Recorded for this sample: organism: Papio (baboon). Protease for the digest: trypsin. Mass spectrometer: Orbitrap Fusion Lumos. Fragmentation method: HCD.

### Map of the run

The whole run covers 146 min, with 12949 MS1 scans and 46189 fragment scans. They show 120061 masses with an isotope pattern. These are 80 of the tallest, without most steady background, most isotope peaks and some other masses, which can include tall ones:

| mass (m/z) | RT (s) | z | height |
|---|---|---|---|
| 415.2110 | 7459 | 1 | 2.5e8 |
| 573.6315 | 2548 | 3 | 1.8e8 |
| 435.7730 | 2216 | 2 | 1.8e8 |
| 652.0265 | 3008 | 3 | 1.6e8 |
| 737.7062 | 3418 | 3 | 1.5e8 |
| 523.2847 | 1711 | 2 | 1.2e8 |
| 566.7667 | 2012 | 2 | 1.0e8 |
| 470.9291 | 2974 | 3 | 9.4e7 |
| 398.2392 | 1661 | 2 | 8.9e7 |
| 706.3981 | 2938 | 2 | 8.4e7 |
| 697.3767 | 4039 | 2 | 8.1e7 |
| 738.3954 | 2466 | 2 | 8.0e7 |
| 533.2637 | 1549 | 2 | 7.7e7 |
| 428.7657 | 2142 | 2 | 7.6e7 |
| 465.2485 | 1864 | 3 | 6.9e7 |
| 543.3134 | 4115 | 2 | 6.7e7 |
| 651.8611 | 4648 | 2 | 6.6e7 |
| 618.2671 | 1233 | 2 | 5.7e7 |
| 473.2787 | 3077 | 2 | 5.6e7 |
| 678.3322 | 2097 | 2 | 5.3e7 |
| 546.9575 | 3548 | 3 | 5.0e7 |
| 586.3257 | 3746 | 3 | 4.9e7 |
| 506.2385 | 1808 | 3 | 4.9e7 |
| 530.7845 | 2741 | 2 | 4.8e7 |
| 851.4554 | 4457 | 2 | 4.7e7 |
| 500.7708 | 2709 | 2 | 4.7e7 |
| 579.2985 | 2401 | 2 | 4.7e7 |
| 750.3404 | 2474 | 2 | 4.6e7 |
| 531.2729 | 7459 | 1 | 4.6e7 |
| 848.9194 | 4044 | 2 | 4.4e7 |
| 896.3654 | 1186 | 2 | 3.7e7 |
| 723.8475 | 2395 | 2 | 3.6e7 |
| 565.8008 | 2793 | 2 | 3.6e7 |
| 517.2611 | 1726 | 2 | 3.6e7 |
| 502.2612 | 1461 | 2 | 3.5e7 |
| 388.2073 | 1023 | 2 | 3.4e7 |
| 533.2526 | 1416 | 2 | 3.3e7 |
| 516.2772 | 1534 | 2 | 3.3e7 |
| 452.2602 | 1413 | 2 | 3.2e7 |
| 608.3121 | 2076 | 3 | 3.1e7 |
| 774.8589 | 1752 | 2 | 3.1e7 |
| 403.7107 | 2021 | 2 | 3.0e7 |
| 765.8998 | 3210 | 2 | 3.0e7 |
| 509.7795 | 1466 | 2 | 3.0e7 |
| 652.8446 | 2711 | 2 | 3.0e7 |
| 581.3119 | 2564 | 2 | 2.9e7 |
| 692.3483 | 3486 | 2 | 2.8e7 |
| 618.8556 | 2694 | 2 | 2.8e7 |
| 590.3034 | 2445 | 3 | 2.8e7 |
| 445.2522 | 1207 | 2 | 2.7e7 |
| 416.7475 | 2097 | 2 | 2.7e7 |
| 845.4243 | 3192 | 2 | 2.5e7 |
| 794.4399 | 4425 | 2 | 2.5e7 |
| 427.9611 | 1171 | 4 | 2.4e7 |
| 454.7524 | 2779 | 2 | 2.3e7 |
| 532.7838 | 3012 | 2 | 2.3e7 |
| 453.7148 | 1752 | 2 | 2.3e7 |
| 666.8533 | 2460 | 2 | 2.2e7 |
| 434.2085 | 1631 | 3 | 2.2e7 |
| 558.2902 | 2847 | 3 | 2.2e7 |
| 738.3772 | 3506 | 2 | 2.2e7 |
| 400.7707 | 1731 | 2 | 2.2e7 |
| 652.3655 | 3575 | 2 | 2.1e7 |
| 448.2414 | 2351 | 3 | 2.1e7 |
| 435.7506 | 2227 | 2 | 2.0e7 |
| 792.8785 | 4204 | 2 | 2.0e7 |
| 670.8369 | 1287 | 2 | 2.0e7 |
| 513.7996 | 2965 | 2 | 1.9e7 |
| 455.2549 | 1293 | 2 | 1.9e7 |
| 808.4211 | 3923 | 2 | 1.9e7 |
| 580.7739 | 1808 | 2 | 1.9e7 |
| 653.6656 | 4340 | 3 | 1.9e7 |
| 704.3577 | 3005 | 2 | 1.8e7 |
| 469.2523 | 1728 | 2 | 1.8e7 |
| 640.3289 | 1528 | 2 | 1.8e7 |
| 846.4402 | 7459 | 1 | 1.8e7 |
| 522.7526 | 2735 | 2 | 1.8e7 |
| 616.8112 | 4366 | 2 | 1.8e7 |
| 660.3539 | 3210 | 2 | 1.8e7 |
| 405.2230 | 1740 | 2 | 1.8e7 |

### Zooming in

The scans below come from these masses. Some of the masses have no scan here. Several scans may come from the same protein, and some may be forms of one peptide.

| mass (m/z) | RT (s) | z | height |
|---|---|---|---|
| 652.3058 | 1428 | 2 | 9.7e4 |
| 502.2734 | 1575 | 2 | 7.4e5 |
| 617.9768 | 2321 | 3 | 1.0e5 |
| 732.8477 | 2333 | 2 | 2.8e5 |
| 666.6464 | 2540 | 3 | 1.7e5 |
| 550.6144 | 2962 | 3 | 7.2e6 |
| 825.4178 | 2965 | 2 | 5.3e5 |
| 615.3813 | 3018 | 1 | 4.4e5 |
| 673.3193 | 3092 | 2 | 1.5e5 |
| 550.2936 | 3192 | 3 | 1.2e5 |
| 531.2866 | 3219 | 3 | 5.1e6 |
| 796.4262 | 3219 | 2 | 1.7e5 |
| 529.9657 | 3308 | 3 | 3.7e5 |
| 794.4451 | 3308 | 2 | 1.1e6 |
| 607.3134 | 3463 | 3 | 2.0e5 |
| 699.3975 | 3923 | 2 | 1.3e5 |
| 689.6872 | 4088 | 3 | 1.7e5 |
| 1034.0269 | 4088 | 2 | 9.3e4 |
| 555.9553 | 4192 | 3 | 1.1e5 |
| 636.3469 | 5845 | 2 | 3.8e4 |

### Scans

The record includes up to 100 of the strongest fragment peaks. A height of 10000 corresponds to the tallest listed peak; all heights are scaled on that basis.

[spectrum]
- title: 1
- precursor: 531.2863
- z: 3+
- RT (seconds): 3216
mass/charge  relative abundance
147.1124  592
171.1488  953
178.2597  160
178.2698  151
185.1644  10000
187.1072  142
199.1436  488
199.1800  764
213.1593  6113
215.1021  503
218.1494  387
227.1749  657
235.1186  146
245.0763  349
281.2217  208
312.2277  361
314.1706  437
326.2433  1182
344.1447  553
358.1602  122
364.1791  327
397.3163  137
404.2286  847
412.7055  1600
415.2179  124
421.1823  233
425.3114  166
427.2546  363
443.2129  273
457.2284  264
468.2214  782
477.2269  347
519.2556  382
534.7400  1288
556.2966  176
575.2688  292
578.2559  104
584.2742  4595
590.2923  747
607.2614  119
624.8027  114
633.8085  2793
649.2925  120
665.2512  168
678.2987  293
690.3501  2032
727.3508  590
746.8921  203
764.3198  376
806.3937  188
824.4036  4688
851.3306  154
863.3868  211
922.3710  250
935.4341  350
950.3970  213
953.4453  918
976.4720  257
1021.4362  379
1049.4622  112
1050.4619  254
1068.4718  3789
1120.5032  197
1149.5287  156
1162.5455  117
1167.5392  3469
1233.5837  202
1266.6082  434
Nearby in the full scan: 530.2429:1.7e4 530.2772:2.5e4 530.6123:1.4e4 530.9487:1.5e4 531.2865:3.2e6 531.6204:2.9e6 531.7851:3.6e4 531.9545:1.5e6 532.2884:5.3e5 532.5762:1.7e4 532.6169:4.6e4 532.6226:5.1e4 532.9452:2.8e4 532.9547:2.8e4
Peak assignments:
mz,ion
147.1124,y1 +K
218.1494,y2 +A
404.2286,y3 +W
519.2556,y4 +D
590.2923,y5 +A
727.3508,y6 +H
364.1791,y6^2+
824.4036,y7 +P
412.7055,y7^2+
953.4453,y8 +E
477.2269,y8^2+
1068.4718,y9 +D
534.7400,y9^2+
1167.5392,y10 +V
584.2742,y10^2+
1266.6082,y11 +V
633.8085,y11^2+
690.3501,y12^2+ +L
746.8921,y13^2+ +L
213.1593,b2 +VL
326.2433,b3 +L
425.3114,b4 +V
806.3937,y7-H2O
935.4341,y8-H2O
468.2214,y8-H2O^2+
1050.4619,y9-H2O
1149.5287,y10-H2O
575.2688,y10-H2O^2+
624.8027,y11-H2O^2+
185.1644,a2
397.3163,a4
171.1488,int(VV-CO)
187.1072,int(VD-CO)
199.1436,int(VV)
199.1800,int(LL-CO)
215.1021,int(VD)
227.1749,int(LL)
235.1186,int(PH)
245.0763,int(DE)
312.2277,int(LVV)
314.1706,int(VVD)
344.1447,int(VDE)
421.1823,int(PHAD)
427.2546,int(LVVD)
443.2129,int(VVDE)
607.2614,int(PHADW)
678.2987,int(PHADWA)
Peptide candidates: {"VLLVVDEPHADWAK": "almost certain, 99%"}

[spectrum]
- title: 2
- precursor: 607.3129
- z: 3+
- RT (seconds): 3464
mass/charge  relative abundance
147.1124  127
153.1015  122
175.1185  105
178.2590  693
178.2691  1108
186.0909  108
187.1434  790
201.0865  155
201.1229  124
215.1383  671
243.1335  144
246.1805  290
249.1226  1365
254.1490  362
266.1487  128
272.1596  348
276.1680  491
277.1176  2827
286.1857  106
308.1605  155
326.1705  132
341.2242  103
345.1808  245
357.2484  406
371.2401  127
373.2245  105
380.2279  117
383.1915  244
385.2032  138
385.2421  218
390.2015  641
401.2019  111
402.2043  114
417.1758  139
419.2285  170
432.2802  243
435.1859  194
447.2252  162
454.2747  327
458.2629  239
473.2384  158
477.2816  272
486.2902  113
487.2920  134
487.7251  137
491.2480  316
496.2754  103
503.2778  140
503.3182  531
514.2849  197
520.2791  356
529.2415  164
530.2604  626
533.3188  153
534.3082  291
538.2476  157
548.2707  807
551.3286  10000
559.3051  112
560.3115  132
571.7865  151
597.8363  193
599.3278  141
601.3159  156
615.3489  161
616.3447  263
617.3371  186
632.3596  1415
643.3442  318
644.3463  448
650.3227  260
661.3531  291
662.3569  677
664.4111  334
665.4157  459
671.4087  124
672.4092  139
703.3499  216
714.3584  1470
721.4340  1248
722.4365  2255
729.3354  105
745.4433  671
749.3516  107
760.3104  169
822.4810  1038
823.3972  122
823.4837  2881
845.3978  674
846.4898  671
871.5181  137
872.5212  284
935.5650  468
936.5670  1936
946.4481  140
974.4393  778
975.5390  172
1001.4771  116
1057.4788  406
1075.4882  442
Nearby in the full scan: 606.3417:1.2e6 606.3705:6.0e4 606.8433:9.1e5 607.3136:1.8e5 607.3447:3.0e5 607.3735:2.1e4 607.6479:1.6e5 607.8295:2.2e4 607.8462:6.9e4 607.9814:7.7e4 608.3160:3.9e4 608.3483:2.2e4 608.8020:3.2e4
Peak assignments:
mz,ion
147.1124,y1 +K
246.1805,y2 +V
432.2802,y4 +SV
503.3182,y5 +A
632.3596,y6 +E
745.4433,y7 +I
373.2245,y7^2+
846.4898,y8 +T
975.5390,y9 +E
215.1383,b2 +TI
371.2401,b3 +R
599.3278,b5 +PM
714.3584,b6 +D
845.3978,b7 +M
974.4393,b8 +E
487.7251,b8^2+
1075.4882,b9 +T
538.2476,b9^2+
486.2902,y5-NH3
1057.4788,b9-H2O
529.2415,b9-H2O^2+
729.3354,b13-H2O^2+
187.1434,a2
946.4481,a8
385.2032,int(RPM)
401.2019,int(IEAS)
Peptide candidates: {"TIRPMDMETIEASVVK": "almost certain, 99%"}

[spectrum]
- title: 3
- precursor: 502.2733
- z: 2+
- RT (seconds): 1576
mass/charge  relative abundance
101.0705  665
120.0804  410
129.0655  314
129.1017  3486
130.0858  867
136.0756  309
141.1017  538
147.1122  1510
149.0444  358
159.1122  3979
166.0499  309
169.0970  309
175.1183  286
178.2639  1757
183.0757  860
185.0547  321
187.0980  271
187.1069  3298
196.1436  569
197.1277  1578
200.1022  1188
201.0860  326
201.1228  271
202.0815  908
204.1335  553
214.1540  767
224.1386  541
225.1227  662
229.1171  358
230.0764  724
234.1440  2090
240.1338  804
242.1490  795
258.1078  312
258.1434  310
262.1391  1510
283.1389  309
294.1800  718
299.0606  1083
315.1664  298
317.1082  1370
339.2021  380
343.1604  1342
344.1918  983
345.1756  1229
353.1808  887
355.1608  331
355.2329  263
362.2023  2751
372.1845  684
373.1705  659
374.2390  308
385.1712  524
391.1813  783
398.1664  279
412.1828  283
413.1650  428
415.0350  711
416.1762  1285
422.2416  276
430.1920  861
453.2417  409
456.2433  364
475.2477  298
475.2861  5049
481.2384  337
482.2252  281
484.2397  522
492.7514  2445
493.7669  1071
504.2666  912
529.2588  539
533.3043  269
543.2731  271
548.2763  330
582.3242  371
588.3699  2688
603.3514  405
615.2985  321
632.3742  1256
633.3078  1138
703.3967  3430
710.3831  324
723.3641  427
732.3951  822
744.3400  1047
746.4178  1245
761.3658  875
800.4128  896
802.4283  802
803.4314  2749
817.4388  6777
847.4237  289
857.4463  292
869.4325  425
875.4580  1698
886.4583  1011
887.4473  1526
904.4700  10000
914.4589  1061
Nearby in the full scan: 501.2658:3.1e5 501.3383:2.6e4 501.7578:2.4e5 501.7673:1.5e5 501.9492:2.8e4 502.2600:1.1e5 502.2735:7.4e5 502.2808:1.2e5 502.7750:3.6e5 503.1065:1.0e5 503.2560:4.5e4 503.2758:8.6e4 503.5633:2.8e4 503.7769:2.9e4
Peak assignments:
mz,ion
147.1122,y1 +K
234.1440,y2 +S
362.2023,y3 +Q
475.2861,y4 +I
588.3699,y5 +I
703.3967,y6 +D
817.4388,y7 +N
904.4700,y8 +S
187.1069,b2 +VS
416.1762,b4 +ND
529.2588,b5 +I
129.1017,y1-H2O
130.0858,y1-NH3
344.1918,y3-H2O
345.1756,y3-NH3
800.4128,y7-NH3
886.4583,y8-H2O
887.4473,y8-NH3
169.0970,b2-H2O
283.1389,b3-H2O
398.1664,b4-H2O
159.1122,a2
201.1228,int(DI-CO)
202.0815,int(SN)
214.1540,int(IQ-CO)
229.1171,int(DI)
230.0764,int(ND)
242.1490,int(IQ)
317.1082,int(SND)
343.1604,int(NDI)
355.2329,int(IIQ)
430.1920,int(SNDI)
456.2433,int(NDII)
101.0705,imm. Q
Peptide candidates: {"VSNDIIQSK": "almost certain, 99%"}

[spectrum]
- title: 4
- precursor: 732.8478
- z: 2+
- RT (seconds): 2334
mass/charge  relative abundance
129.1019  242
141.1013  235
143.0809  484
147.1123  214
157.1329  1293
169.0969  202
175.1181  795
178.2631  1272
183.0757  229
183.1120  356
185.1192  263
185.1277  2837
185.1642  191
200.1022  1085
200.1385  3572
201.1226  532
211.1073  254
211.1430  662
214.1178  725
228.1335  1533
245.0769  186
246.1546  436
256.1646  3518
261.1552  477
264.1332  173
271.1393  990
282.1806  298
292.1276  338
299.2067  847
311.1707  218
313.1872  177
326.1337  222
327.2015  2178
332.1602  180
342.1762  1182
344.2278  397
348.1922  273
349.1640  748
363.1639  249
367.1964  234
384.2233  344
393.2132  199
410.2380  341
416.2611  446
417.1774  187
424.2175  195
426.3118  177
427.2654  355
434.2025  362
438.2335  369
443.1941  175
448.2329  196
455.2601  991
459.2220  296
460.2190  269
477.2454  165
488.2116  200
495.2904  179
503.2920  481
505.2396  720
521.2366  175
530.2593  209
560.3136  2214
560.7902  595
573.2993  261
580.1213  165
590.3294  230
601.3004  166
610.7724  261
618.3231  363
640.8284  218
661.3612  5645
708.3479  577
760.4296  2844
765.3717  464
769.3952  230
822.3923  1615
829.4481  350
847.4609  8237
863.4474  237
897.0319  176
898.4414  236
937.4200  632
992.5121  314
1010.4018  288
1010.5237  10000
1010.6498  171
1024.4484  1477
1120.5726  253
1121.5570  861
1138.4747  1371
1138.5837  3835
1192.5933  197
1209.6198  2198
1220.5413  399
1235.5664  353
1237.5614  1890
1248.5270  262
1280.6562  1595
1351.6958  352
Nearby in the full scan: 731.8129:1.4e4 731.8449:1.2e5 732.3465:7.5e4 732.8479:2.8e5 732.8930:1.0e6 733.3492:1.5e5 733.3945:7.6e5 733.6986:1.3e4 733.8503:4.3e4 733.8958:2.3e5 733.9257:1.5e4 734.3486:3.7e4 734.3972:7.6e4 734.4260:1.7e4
Peak assignments:
mz,ion
175.1181,y1 +R
349.1640,y2 +C(pam)
448.2329,y3 +V
708.3479,y5 +PY
765.3717,y6 +G
822.3923,y7 +G
937.4200,y8 +D
1024.4484,y9 +S
1237.5614,y11 +VN
228.1335,b2 +NI
327.2015,b3 +V
1220.5413,y11-NH3
610.7724,y11-NH3^2+
211.1073,b2-NH3
424.2175,b4-NH3
200.1385,a2
299.2067,a3
Peptide candidates: {"NIVNSDGGPYVC(pam)R": "more likely than not, 75%", "something unlisted": "less likely, 25%"}

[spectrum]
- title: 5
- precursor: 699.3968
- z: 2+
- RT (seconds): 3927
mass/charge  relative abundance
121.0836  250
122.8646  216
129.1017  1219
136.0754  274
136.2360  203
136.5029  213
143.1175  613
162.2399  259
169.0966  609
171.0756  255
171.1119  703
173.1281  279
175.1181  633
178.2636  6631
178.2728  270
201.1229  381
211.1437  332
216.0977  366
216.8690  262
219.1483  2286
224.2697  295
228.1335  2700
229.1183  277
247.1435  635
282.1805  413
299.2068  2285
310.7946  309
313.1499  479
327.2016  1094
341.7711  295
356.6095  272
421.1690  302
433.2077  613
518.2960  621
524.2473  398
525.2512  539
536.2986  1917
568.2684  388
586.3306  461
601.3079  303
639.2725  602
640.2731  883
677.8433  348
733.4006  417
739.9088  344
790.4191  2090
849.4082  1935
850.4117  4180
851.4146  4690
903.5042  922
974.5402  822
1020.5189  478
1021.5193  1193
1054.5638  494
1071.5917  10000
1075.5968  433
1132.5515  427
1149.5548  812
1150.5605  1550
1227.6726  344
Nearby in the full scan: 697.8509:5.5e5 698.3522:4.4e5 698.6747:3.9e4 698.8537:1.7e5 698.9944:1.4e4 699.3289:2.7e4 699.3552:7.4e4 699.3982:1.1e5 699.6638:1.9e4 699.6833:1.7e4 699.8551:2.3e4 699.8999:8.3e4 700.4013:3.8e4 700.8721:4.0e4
Peak assignments:
mz,ion
175.1181,y1 +R
586.3306,y5
733.4006,y6 +F
790.4191,y7 +G
903.5042,y8 +L
974.5402,y9 +A
1071.5917,y10 +P
536.2986,y10^2+
1227.6726,y12 +GV
171.1119,b2 +AV
228.1335,b3 +G
327.2016,b4 +V
1054.5638,y10-NH3
143.1175,a2
299.2068,a4
282.1805,int(PAL)
Peptide candidates: {"AVGVPALGFSPLNR": "almost certain, 99%"}

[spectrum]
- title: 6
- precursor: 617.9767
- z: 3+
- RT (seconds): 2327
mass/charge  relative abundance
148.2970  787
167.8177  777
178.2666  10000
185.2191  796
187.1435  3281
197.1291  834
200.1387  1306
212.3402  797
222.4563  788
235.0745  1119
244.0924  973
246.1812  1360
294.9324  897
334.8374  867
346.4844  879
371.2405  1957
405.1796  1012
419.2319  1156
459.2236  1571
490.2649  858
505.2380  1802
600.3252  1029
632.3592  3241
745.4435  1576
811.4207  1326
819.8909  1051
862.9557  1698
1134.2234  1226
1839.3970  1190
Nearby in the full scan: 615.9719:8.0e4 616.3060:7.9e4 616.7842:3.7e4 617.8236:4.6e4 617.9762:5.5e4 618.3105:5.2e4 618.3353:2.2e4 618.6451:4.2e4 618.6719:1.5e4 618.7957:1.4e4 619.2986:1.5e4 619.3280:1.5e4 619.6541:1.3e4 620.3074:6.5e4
Compared with scan 2, this peptide measures about 31.99 Da heavier. The peaks in common include scan 2's b3, y2, y6 and y7.
Peak assignments:
mz,ion
246.1812,y2 +VK
632.3592,y6
745.4435,y7 +I
371.2405,b3 +TIR
197.1291,b2-H2O
187.1435,a2
Peptide candidates: {"TIRPM(ox)DM(ox)ETIEASVVK": "highly likely, 90%"}

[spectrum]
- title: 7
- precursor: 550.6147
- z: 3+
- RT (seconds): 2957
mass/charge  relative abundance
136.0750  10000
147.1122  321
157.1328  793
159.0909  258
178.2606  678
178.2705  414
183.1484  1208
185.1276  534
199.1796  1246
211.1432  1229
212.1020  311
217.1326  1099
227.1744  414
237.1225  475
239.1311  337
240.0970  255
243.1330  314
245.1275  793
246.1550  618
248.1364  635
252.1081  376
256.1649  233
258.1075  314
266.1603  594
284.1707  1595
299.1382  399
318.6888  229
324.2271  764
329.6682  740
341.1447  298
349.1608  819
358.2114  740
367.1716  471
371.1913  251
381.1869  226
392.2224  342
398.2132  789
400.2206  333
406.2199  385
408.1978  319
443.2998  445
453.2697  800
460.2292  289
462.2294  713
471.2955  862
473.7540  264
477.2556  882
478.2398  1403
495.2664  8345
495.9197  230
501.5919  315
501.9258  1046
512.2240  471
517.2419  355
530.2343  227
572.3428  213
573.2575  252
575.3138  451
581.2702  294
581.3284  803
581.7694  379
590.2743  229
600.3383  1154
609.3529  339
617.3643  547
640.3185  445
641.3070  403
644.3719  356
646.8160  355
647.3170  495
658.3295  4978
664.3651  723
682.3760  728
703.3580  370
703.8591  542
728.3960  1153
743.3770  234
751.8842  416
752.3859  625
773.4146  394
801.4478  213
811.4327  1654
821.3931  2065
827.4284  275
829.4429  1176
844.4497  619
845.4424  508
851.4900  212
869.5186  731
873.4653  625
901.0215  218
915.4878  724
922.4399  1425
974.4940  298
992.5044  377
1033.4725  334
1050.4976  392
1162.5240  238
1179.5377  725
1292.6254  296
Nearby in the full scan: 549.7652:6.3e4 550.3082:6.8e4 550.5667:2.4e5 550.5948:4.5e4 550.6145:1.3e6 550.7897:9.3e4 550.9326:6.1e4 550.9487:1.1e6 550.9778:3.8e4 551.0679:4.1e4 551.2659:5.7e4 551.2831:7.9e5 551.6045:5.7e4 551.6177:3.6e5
Peak assignments:
mz,ion
147.1122,y1 +K
284.1707,y2 +H
398.2132,y3 +N
495.2664,y4 +P
248.1364,y4^2+
658.3295,y5 +Y
329.6682,y5^2+
821.3931,y6 +Y
922.4399,y7 +T
1050.4976,y8 +Q
1179.5377,y9 +E
590.2743,y9^2+
1292.6254,y10 +I
646.8160,y10^2+
703.3580,y11^2+ +L
751.8842,y12^2+ +P
501.5919,y12^3+
245.1275,b2 +FP
358.2114,b3 +L
471.2955,b4 +I
600.3383,b5 +E
728.3960,b6 +Q
829.4429,b7 +T
992.5044,b8 +Y
266.1603,y2-H2O
381.1869,y3-NH3
477.2556,y4-H2O
478.2398,y4-NH3
641.3070,y5-NH3
1033.4725,y8-NH3
517.2419,y8-NH3^2+
1162.5240,y9-NH3
581.2702,y9-H2O^2+
743.3770,y12-NH3^2+
811.4327,b7-H2O
974.4940,b8-H2O
217.1326,a2
443.2998,a4
572.3428,a5
801.4478,a7
183.1484,int(PL-CO)
199.1796,int(LI-CO)
211.1432,int(PL)
212.1020,int(PN)
227.1744,int(LI)
240.0970,int(EQ-H2O)
243.1330,int(IE)
252.1081,int(NH)
258.1075,int(EQ)
324.2271,int(PLI)
349.1608,int(PNH)
371.1913,int(IEQ)
453.2697,int(PLIE)
512.2240,int(YPNH)
581.3284,int(PLIEQ)
682.3760,int(PLIEQT)
136.0750,imm. Y
581.7694,y9-H2O^2+ iso1
647.3170,y10^2+ iso1
703.8591,y11^2+ iso1
752.3859,y12^2+ iso1
Peptide candidates: {"FPLIEQTYYPNHK": "almost certain, 99%"}

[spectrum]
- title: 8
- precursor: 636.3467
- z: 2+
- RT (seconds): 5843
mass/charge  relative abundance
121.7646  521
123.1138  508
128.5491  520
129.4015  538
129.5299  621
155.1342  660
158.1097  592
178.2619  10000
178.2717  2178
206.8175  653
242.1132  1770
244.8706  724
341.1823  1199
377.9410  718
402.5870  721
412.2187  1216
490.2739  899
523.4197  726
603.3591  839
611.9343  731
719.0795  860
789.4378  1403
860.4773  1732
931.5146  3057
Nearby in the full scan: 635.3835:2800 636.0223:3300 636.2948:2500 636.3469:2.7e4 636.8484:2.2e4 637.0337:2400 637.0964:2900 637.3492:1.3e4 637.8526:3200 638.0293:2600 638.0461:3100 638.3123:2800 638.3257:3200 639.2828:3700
Peak assignments:
mz,ion
490.2739,y4
603.3591,y5 +L
789.4378,y6 +W
860.4773,y7 +A
931.5146,y8 +A
242.1132,b3 +(ac)-AAG
341.1823,b4 +V
412.2187,b5 +A
Peptide candidates: {"(ac)-AAGVAAWLPFAR": "almost certain, 99%"}

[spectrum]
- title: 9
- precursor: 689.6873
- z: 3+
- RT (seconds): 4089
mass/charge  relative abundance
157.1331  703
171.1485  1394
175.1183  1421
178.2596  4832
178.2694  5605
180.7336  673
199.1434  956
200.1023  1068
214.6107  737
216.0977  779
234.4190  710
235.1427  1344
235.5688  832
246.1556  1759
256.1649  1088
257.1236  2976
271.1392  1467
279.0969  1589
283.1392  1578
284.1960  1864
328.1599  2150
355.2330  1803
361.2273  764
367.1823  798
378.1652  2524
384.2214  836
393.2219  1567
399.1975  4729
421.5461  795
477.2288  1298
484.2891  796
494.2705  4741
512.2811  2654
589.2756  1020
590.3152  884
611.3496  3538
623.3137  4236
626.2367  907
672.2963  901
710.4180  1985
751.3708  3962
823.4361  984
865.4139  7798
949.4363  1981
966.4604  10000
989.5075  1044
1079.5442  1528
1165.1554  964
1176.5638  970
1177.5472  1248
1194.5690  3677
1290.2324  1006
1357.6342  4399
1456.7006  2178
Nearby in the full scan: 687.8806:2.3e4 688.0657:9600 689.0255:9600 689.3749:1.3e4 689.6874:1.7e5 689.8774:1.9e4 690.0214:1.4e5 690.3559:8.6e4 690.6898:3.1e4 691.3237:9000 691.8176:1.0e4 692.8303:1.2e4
Peak assignments:
mz,ion
175.1183,y1 +R
246.1556,y2 +A
393.2219,y3 +F
494.2705,y4 +T
623.3137,y5 +E
751.3708,y6 +Q
865.4139,y7 +N
966.4604,y8 +T
1079.5442,y9 +I
1194.5690,y10 +D
1357.6342,y11 +Y
1456.7006,y12 +V
257.1236,b3 +GAQ
328.1599,b4 +A
399.1975,b5 +A
512.2811,b6 +I
611.3496,b7 +V
710.4180,b8 +V
367.1823,y6-H2O^2+
949.4363,y8-NH3
1176.5638,y10-H2O
1177.5472,y10-NH3
589.2756,y10-NH3^2+
484.2891,a6
171.1485,int(VV-CO)
199.1434,int(VV)
200.1023,int(AQ)
216.0977,int(TN)
256.1649,int(AAI)
271.1392,int(AQA)
279.0969,int(YD)
284.1960,int(AIV)
355.2330,int(AAIV)
378.1652,int(VYD)
384.2214,int(QAAI)
Peptide candidates: {"GAQAAIVVYDITNQETFAR": "almost certain, 99%"}

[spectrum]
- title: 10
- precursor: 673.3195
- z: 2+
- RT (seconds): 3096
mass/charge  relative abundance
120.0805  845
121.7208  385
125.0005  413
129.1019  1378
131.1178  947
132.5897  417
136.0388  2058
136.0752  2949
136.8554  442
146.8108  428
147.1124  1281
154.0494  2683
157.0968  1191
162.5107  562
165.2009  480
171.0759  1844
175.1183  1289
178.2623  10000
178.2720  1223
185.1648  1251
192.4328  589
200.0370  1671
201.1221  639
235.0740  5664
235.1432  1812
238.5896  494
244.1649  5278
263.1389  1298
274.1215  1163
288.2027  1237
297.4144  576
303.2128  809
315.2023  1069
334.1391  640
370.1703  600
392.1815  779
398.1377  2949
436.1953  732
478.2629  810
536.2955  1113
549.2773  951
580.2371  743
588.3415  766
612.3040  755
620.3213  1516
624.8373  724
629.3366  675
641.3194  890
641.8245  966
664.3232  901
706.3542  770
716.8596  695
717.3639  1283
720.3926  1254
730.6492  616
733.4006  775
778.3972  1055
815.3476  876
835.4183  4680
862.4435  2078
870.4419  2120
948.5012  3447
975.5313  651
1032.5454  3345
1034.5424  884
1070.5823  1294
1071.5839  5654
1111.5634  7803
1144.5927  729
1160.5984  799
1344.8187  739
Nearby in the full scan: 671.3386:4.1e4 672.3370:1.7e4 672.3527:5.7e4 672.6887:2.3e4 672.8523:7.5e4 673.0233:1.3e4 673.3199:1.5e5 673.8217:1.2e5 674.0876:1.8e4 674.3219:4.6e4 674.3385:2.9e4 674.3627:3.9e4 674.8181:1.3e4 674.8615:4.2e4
Peak assignments:
mz,ion
147.1124,y1 +K
244.1649,y2 +P
315.2023,y3 +A
478.2629,y4 +Y
720.3926,y6 +IE
835.4183,y7 +D
948.5012,y8 +L
1111.5634,y9 +Y
235.0740,b2 +SM(ox)
398.1377,b3 +Y
129.1019,y1-H2O
171.0759,b2-CH4SO
334.1391,b3-CH4SO
641.3194,p-CH4SO^2+
392.1815,int(YLD)
136.0752,imm. Y
641.8245,p-CH4SO^2+ iso1
Peptide candidates: {"SM(ox)YLDIEYAPK": "almost certain, 99%"}

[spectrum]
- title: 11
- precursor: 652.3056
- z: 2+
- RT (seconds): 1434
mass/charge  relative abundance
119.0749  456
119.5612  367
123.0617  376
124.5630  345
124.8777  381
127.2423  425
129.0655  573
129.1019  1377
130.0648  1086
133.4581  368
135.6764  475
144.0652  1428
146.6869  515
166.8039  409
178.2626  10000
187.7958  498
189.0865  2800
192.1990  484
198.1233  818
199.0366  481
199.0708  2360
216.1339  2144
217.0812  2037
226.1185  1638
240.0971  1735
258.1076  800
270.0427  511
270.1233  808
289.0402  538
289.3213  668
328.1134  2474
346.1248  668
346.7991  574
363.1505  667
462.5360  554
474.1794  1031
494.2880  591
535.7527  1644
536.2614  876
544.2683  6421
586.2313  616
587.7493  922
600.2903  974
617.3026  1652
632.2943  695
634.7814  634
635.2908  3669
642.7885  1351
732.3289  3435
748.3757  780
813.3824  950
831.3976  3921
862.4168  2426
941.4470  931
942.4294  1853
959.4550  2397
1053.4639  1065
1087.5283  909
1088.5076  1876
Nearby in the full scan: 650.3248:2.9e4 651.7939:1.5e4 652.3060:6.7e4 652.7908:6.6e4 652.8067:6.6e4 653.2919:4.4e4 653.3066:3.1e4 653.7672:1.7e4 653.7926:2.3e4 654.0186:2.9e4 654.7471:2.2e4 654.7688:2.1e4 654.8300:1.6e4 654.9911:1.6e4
Peak assignments:
mz,ion
635.2908,y6
748.3757,y7 +L
862.4168,y8 +N
1087.5283,y10 +PQ
544.2683,y10^2+
217.0812,b2 +SE
535.7527,y10-NH3^2+
199.0708,b2-H2O
189.0865,a2
Peptide candidates: {"SEPQNLGGTAC(cam)R(me)": "less likely, 35%", "something unlisted": "more likely than not, 65%"}

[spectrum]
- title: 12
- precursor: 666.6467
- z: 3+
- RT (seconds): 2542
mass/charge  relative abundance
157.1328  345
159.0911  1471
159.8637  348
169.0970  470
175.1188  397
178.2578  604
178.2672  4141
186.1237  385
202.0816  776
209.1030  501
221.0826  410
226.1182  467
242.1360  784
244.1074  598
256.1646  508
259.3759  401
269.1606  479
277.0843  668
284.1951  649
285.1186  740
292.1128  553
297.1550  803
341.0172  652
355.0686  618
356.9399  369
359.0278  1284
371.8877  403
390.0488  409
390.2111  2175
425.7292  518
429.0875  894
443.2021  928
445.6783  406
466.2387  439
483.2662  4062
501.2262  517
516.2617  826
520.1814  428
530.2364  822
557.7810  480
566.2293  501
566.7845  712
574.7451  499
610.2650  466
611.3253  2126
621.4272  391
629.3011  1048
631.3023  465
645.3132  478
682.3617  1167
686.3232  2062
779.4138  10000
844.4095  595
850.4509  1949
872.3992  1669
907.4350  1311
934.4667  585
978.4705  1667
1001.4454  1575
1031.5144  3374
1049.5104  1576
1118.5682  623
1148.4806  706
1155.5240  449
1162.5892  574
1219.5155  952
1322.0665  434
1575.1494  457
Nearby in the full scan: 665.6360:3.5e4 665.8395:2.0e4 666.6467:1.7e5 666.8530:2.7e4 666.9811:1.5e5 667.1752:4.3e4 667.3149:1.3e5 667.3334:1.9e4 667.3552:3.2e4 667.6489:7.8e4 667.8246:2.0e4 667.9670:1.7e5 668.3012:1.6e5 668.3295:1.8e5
Peak assignments:
mz,ion
175.1188,y1 +R
483.2662,y5
242.1360,y5^2+
611.3253,y7 +GA
682.3617,y8 +A
779.4138,y9 +P
390.2111,y9^2+
850.4509,y10 +A
425.7292,y10^2+
209.1030,b2 +HA
443.2021,b4 +AY
530.2364,b5 +S
629.3011,b6 +V
686.3232,b7 +G
872.3992,b8 +W
1001.4454,b9 +E
501.2262,b9^2+
1148.4806,b10 +M(ox)
574.7451,b10^2+
1219.5155,b11 +A
610.2650,b11^2+
466.2387,y5-NH3
1155.5240,b11-CH4SO
844.4095,a8
645.3132,p-CH4SO^3+
169.0970,int(AP)
226.1182,int(PAG)
244.1074,int(GW)
277.0843,int(EM(ox))
297.1550,int(APAG)
520.1814,int(GWEM(ox))
159.0911,imm. W
Peptide candidates: {"HAAYSVGWEM(ox)APAGAPGPGR": "almost certain, 99%"}

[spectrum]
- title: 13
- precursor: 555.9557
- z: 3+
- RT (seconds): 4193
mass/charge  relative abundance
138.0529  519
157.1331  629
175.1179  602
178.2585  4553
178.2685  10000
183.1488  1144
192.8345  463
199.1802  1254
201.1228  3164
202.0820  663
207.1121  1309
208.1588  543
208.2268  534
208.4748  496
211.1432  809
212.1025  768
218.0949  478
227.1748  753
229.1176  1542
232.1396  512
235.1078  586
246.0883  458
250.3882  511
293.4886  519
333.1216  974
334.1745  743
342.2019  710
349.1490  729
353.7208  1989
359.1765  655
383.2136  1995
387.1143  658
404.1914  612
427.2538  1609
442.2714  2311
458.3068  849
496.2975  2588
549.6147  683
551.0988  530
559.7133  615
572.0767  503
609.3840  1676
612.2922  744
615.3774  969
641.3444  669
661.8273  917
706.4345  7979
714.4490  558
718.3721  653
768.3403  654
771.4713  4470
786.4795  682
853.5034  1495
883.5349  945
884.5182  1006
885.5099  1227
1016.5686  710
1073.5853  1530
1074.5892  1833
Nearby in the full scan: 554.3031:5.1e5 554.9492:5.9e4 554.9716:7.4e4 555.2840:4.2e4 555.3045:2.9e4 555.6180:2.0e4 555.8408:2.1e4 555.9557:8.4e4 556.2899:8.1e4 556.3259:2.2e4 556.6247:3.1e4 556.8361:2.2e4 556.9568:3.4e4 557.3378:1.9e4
Peak assignments:
mz,ion
175.1179,y1 +R
383.2136,y3 +AH
496.2975,y4 +I
609.3840,y5 +L
706.4345,y6 +P
353.7208,y6^2+
853.5034,y7 +F
427.2538,y7^2+
1016.5686,y8 +Y
1073.5853,y9 +G
235.1078,b2 +FS
349.1490,b3 +N
207.1121,a2
333.1216,int(SNM)
334.1745,int(LGY)
359.1765,int(NML)
1074.5892,y9 iso1
Peptide candidates: {"FSNMLGYFPLIAHR": "more likely than not, 75%", "something unlisted": "less likely, 25%"}

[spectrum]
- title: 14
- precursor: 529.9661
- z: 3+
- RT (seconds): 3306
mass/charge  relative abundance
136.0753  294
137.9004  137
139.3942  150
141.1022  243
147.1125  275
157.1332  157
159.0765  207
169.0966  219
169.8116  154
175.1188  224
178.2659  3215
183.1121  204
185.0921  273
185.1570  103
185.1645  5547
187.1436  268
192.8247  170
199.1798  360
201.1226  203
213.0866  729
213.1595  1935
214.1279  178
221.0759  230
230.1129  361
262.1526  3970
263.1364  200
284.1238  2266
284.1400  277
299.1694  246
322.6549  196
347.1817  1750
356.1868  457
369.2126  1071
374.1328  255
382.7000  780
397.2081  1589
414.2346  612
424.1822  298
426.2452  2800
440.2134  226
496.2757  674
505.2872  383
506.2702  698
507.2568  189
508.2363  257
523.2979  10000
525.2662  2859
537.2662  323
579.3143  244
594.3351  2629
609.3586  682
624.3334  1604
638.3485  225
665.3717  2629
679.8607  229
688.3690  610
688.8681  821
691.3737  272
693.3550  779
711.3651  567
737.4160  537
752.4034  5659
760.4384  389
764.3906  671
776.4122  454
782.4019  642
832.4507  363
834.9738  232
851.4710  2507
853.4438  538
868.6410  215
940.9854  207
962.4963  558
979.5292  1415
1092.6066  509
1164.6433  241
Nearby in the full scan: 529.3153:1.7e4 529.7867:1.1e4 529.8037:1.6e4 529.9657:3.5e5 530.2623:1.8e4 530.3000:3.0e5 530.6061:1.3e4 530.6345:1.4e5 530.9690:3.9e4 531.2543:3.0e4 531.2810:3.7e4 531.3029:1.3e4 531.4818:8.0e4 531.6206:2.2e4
Peak assignments:
mz,ion
175.1188,y1 +R
426.2452,y4 +PGP
523.2979,y5 +P
262.1526,y5^2+
594.3351,y6 +A
665.3717,y7 +A
752.4034,y8 +S
851.4710,y9 +V
979.5292,y10 +Q
1092.6066,y11 +L
688.3690,y14^2+ +PDA
213.1595,b2 +VL
496.2757,b5 +PDA
609.3586,b6 +L
737.4160,b7 +Q
506.2702,y5-NH3
962.4963,y10-NH3
679.8607,y14-NH3^2+
185.1645,a2
141.1022,int(AP-CO)
159.0765,int(SA)
169.0966,int(AP)
185.0921,int(PD-CO)
213.0866,int(PD)
230.1129,int(SAA)
284.1238,int(PDA)
397.2081,int(LPDA)
525.2662,int(PDALQ)
624.3334,int(PDALQV)
688.8681,y14^2+ iso1
Peptide candidates: {"VLPDALQVSAAPPGPR": "almost certain, 99%"}

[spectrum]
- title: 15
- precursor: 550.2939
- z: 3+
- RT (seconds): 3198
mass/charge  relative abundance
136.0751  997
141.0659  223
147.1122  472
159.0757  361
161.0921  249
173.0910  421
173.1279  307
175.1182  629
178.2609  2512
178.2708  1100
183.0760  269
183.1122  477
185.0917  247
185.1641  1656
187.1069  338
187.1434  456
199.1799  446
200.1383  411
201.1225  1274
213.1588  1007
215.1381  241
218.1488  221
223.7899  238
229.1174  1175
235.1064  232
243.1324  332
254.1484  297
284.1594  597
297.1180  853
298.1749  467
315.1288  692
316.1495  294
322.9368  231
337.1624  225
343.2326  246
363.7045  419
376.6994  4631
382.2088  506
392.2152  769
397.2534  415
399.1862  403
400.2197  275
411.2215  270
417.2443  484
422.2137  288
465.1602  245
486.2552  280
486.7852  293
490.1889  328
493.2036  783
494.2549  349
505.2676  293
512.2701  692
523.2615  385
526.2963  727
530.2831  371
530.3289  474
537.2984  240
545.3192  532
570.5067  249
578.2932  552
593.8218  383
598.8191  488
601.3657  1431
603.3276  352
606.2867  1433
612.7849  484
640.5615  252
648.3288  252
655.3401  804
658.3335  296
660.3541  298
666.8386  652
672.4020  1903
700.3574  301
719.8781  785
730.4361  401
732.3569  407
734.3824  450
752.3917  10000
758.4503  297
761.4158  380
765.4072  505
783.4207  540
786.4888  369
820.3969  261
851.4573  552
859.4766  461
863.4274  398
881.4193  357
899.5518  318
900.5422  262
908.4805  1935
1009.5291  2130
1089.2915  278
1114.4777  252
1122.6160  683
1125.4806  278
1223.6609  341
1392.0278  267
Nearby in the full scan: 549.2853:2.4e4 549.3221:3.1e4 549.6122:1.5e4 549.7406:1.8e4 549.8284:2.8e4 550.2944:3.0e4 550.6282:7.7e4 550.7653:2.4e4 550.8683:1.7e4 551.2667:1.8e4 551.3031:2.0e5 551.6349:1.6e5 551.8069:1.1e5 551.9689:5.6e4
Peak assignments:
mz,ion
147.1122,y1 +K
218.1488,y2 +A
881.4193,y7
1125.4806,y9 +DE
612.7849,y10^2+ +V
213.1588,b2 +VL
200.1383,y2-H2O
201.1225,y2-NH3
185.1641,a2
Peptide candidates: {"VLLVVDEPH(cam)ADWAK": "less likely, 30%", "VLLVVDEPHAD(cam)WAK": "less likely, 5%", "something unlisted": "more likely than not, 65%"}
Too few site-determining ions to place the modification firmly.

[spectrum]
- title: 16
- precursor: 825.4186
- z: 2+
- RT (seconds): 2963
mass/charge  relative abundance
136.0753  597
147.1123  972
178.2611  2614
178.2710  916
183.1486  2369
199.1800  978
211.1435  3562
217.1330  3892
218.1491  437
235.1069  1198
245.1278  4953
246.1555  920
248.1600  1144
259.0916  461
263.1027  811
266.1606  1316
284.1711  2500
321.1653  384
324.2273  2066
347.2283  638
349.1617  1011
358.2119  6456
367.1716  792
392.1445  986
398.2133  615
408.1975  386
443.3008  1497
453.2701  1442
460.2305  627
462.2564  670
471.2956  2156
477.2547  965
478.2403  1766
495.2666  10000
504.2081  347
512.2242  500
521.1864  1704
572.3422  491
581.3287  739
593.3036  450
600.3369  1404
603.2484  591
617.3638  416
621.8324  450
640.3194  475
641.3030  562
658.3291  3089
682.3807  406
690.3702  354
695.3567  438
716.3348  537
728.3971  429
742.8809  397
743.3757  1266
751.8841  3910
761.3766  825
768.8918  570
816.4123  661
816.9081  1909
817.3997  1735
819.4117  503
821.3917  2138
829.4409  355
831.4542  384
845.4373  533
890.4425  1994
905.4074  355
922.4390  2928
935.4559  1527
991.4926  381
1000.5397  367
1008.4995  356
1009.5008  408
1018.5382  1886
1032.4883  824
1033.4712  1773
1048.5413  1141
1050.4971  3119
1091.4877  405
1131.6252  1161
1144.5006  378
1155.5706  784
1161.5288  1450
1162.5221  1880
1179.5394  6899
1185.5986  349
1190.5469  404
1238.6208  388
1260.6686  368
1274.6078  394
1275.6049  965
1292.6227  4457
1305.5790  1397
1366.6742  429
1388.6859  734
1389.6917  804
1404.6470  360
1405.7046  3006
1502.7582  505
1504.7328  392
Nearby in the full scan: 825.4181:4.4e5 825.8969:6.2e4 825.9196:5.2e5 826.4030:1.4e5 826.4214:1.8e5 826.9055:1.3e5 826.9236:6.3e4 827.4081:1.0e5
Same neutral mass as scan 7, in a different charge state and at about the same time. The peaks in common include scan 7's y4, y5, y6, y7, y8, y9, y10 and y12^2+.
Peak assignments:
mz,ion
147.1123,y1 +K
284.1711,y2 +H
398.2133,y3 +N
495.2666,y4 +P
658.3291,y5 +Y
821.3917,y6 +Y
922.4390,y7 +T
1050.4971,y8 +Q
1179.5394,y9 +E
1292.6227,y10 +I
1405.7046,y11 +L
1502.7582,y12 +P
751.8841,y12^2+
245.1278,b2 +FP
358.2119,b3 +L
471.2956,b4 +I
600.3369,b5 +E
728.3971,b6 +Q
829.4409,b7 +T
1155.5706,b9 +YY
1366.6742,b11 +PN
266.1606,y2-H2O
477.2547,y4-H2O
478.2403,y4-NH3
641.3030,y5-NH3
905.4074,y7-NH3
1032.4883,y8-H2O
1033.4712,y8-NH3
1161.5288,y9-H2O
1162.5221,y9-NH3
1274.6078,y10-H2O
1275.6049,y10-NH3
1388.6859,y11-NH3
742.8809,y12-H2O^2+
217.1330,a2
443.3008,a4
572.3422,a5
816.4123,p-H2O^2+
816.9081,p-NH3^2+
183.1486,int(PL-CO)
211.1435,int(PL)
324.2273,int(PLI)
349.1617,int(PNH)
453.2701,int(PLIE)
512.2242,int(YPNH)
581.3287,int(PLIEQ)
136.0753,imm. Y
1389.6917,y11-NH3 iso1
Peptide candidates: {"FPLIEQTYYPNHK": "almost certain, 99%"}
Probably co-isolated: DFEELKAEEVDVTK (2+, m/z 826.41): y2 248.1600, b2 263.1027, y3 347.2283, b3 392.1445, y4 462.2564, b4 521.1864, y7 819.4117, y8 890.4425, y9 1018.5382, b9 1091.4877, y10 1131.6252, b10 1190.5469, y11 1260.6686, b11 1305.5790, b12 1404.6470

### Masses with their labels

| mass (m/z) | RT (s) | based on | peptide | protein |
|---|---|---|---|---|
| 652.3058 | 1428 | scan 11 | SEPQNLGGTAC(cam)R(me) (only a guess) | RAB5B, if the peptide is right |
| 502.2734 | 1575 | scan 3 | VSNDIIQSK | NCAM2 |
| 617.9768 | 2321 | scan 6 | TIRPM(ox)DM(ox)ETIEASVVK | PDHB |
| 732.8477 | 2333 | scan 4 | NIVNSDGGPYVC(pam)R (uncertain) | NCAM2, if the peptide is right |
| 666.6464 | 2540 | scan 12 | HAAYSVGWEM(ox)APAGAPGPGR | IGSF8 |
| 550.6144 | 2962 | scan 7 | FPLIEQTYYPNHK | SYN2 |
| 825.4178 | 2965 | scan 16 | FPLIEQTYYPNHK | SYN2 |
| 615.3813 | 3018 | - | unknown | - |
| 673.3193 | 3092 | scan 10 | SM(ox)YLDIEYAPK | NCAM2 |
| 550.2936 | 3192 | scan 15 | VLLVVDEPH(cam)ADWAK (only a guess) | SYN2, if the peptide is right |
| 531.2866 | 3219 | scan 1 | VLLVVDEPHADWAK | SYN2 |
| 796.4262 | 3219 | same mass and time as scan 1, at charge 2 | VLLVVDEPHADWAK | SYN2 |
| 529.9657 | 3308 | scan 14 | VLPDALQVSAAPPGPR | IGSF8 |
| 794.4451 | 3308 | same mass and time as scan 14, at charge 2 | VLPDALQVSAAPPGPR | IGSF8 |
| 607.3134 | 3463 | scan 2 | TIRPMDMETIEASVVK | PDHB |
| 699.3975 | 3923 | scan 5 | AVGVPALGFSPLNR | ACY1 |
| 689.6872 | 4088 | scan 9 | GAQAAIVVYDITNQETFAR | RAB5B |
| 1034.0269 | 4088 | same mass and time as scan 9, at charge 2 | GAQAAIVVYDITNQETFAR | RAB5B |
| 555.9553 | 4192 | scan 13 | FSNMLGYFPLIAHR (uncertain) | - |
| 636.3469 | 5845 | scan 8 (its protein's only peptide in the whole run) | (ac)-AAGVAAWLPFAR | KCND3 (rests on one peptide) |

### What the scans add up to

- Scans 1, 7 and 16: 2 peptides of Synapsin-2 (SYN2, A0A096MUZ6, Papio anubis). These scans cover residues 117-130 and 246-258 of its 584 residues. Scan 15 may belong here too.
- Scans 3 and 10: 2 peptides of Neural cell adhesion molecule 2 (NCAM2, A0A096NAB5, Papio anubis). These scans cover residues 392-402 and 823-831 of its 837 residues. Scan 4 may belong here too.
- Scans 12 and 14: 2 peptides of Immunoglobulin superfamily member 8 (IGSF8, A0A8I5N8E1, Papio anubis). These scans cover residues 151-166 and 341-360 of its 617 residues.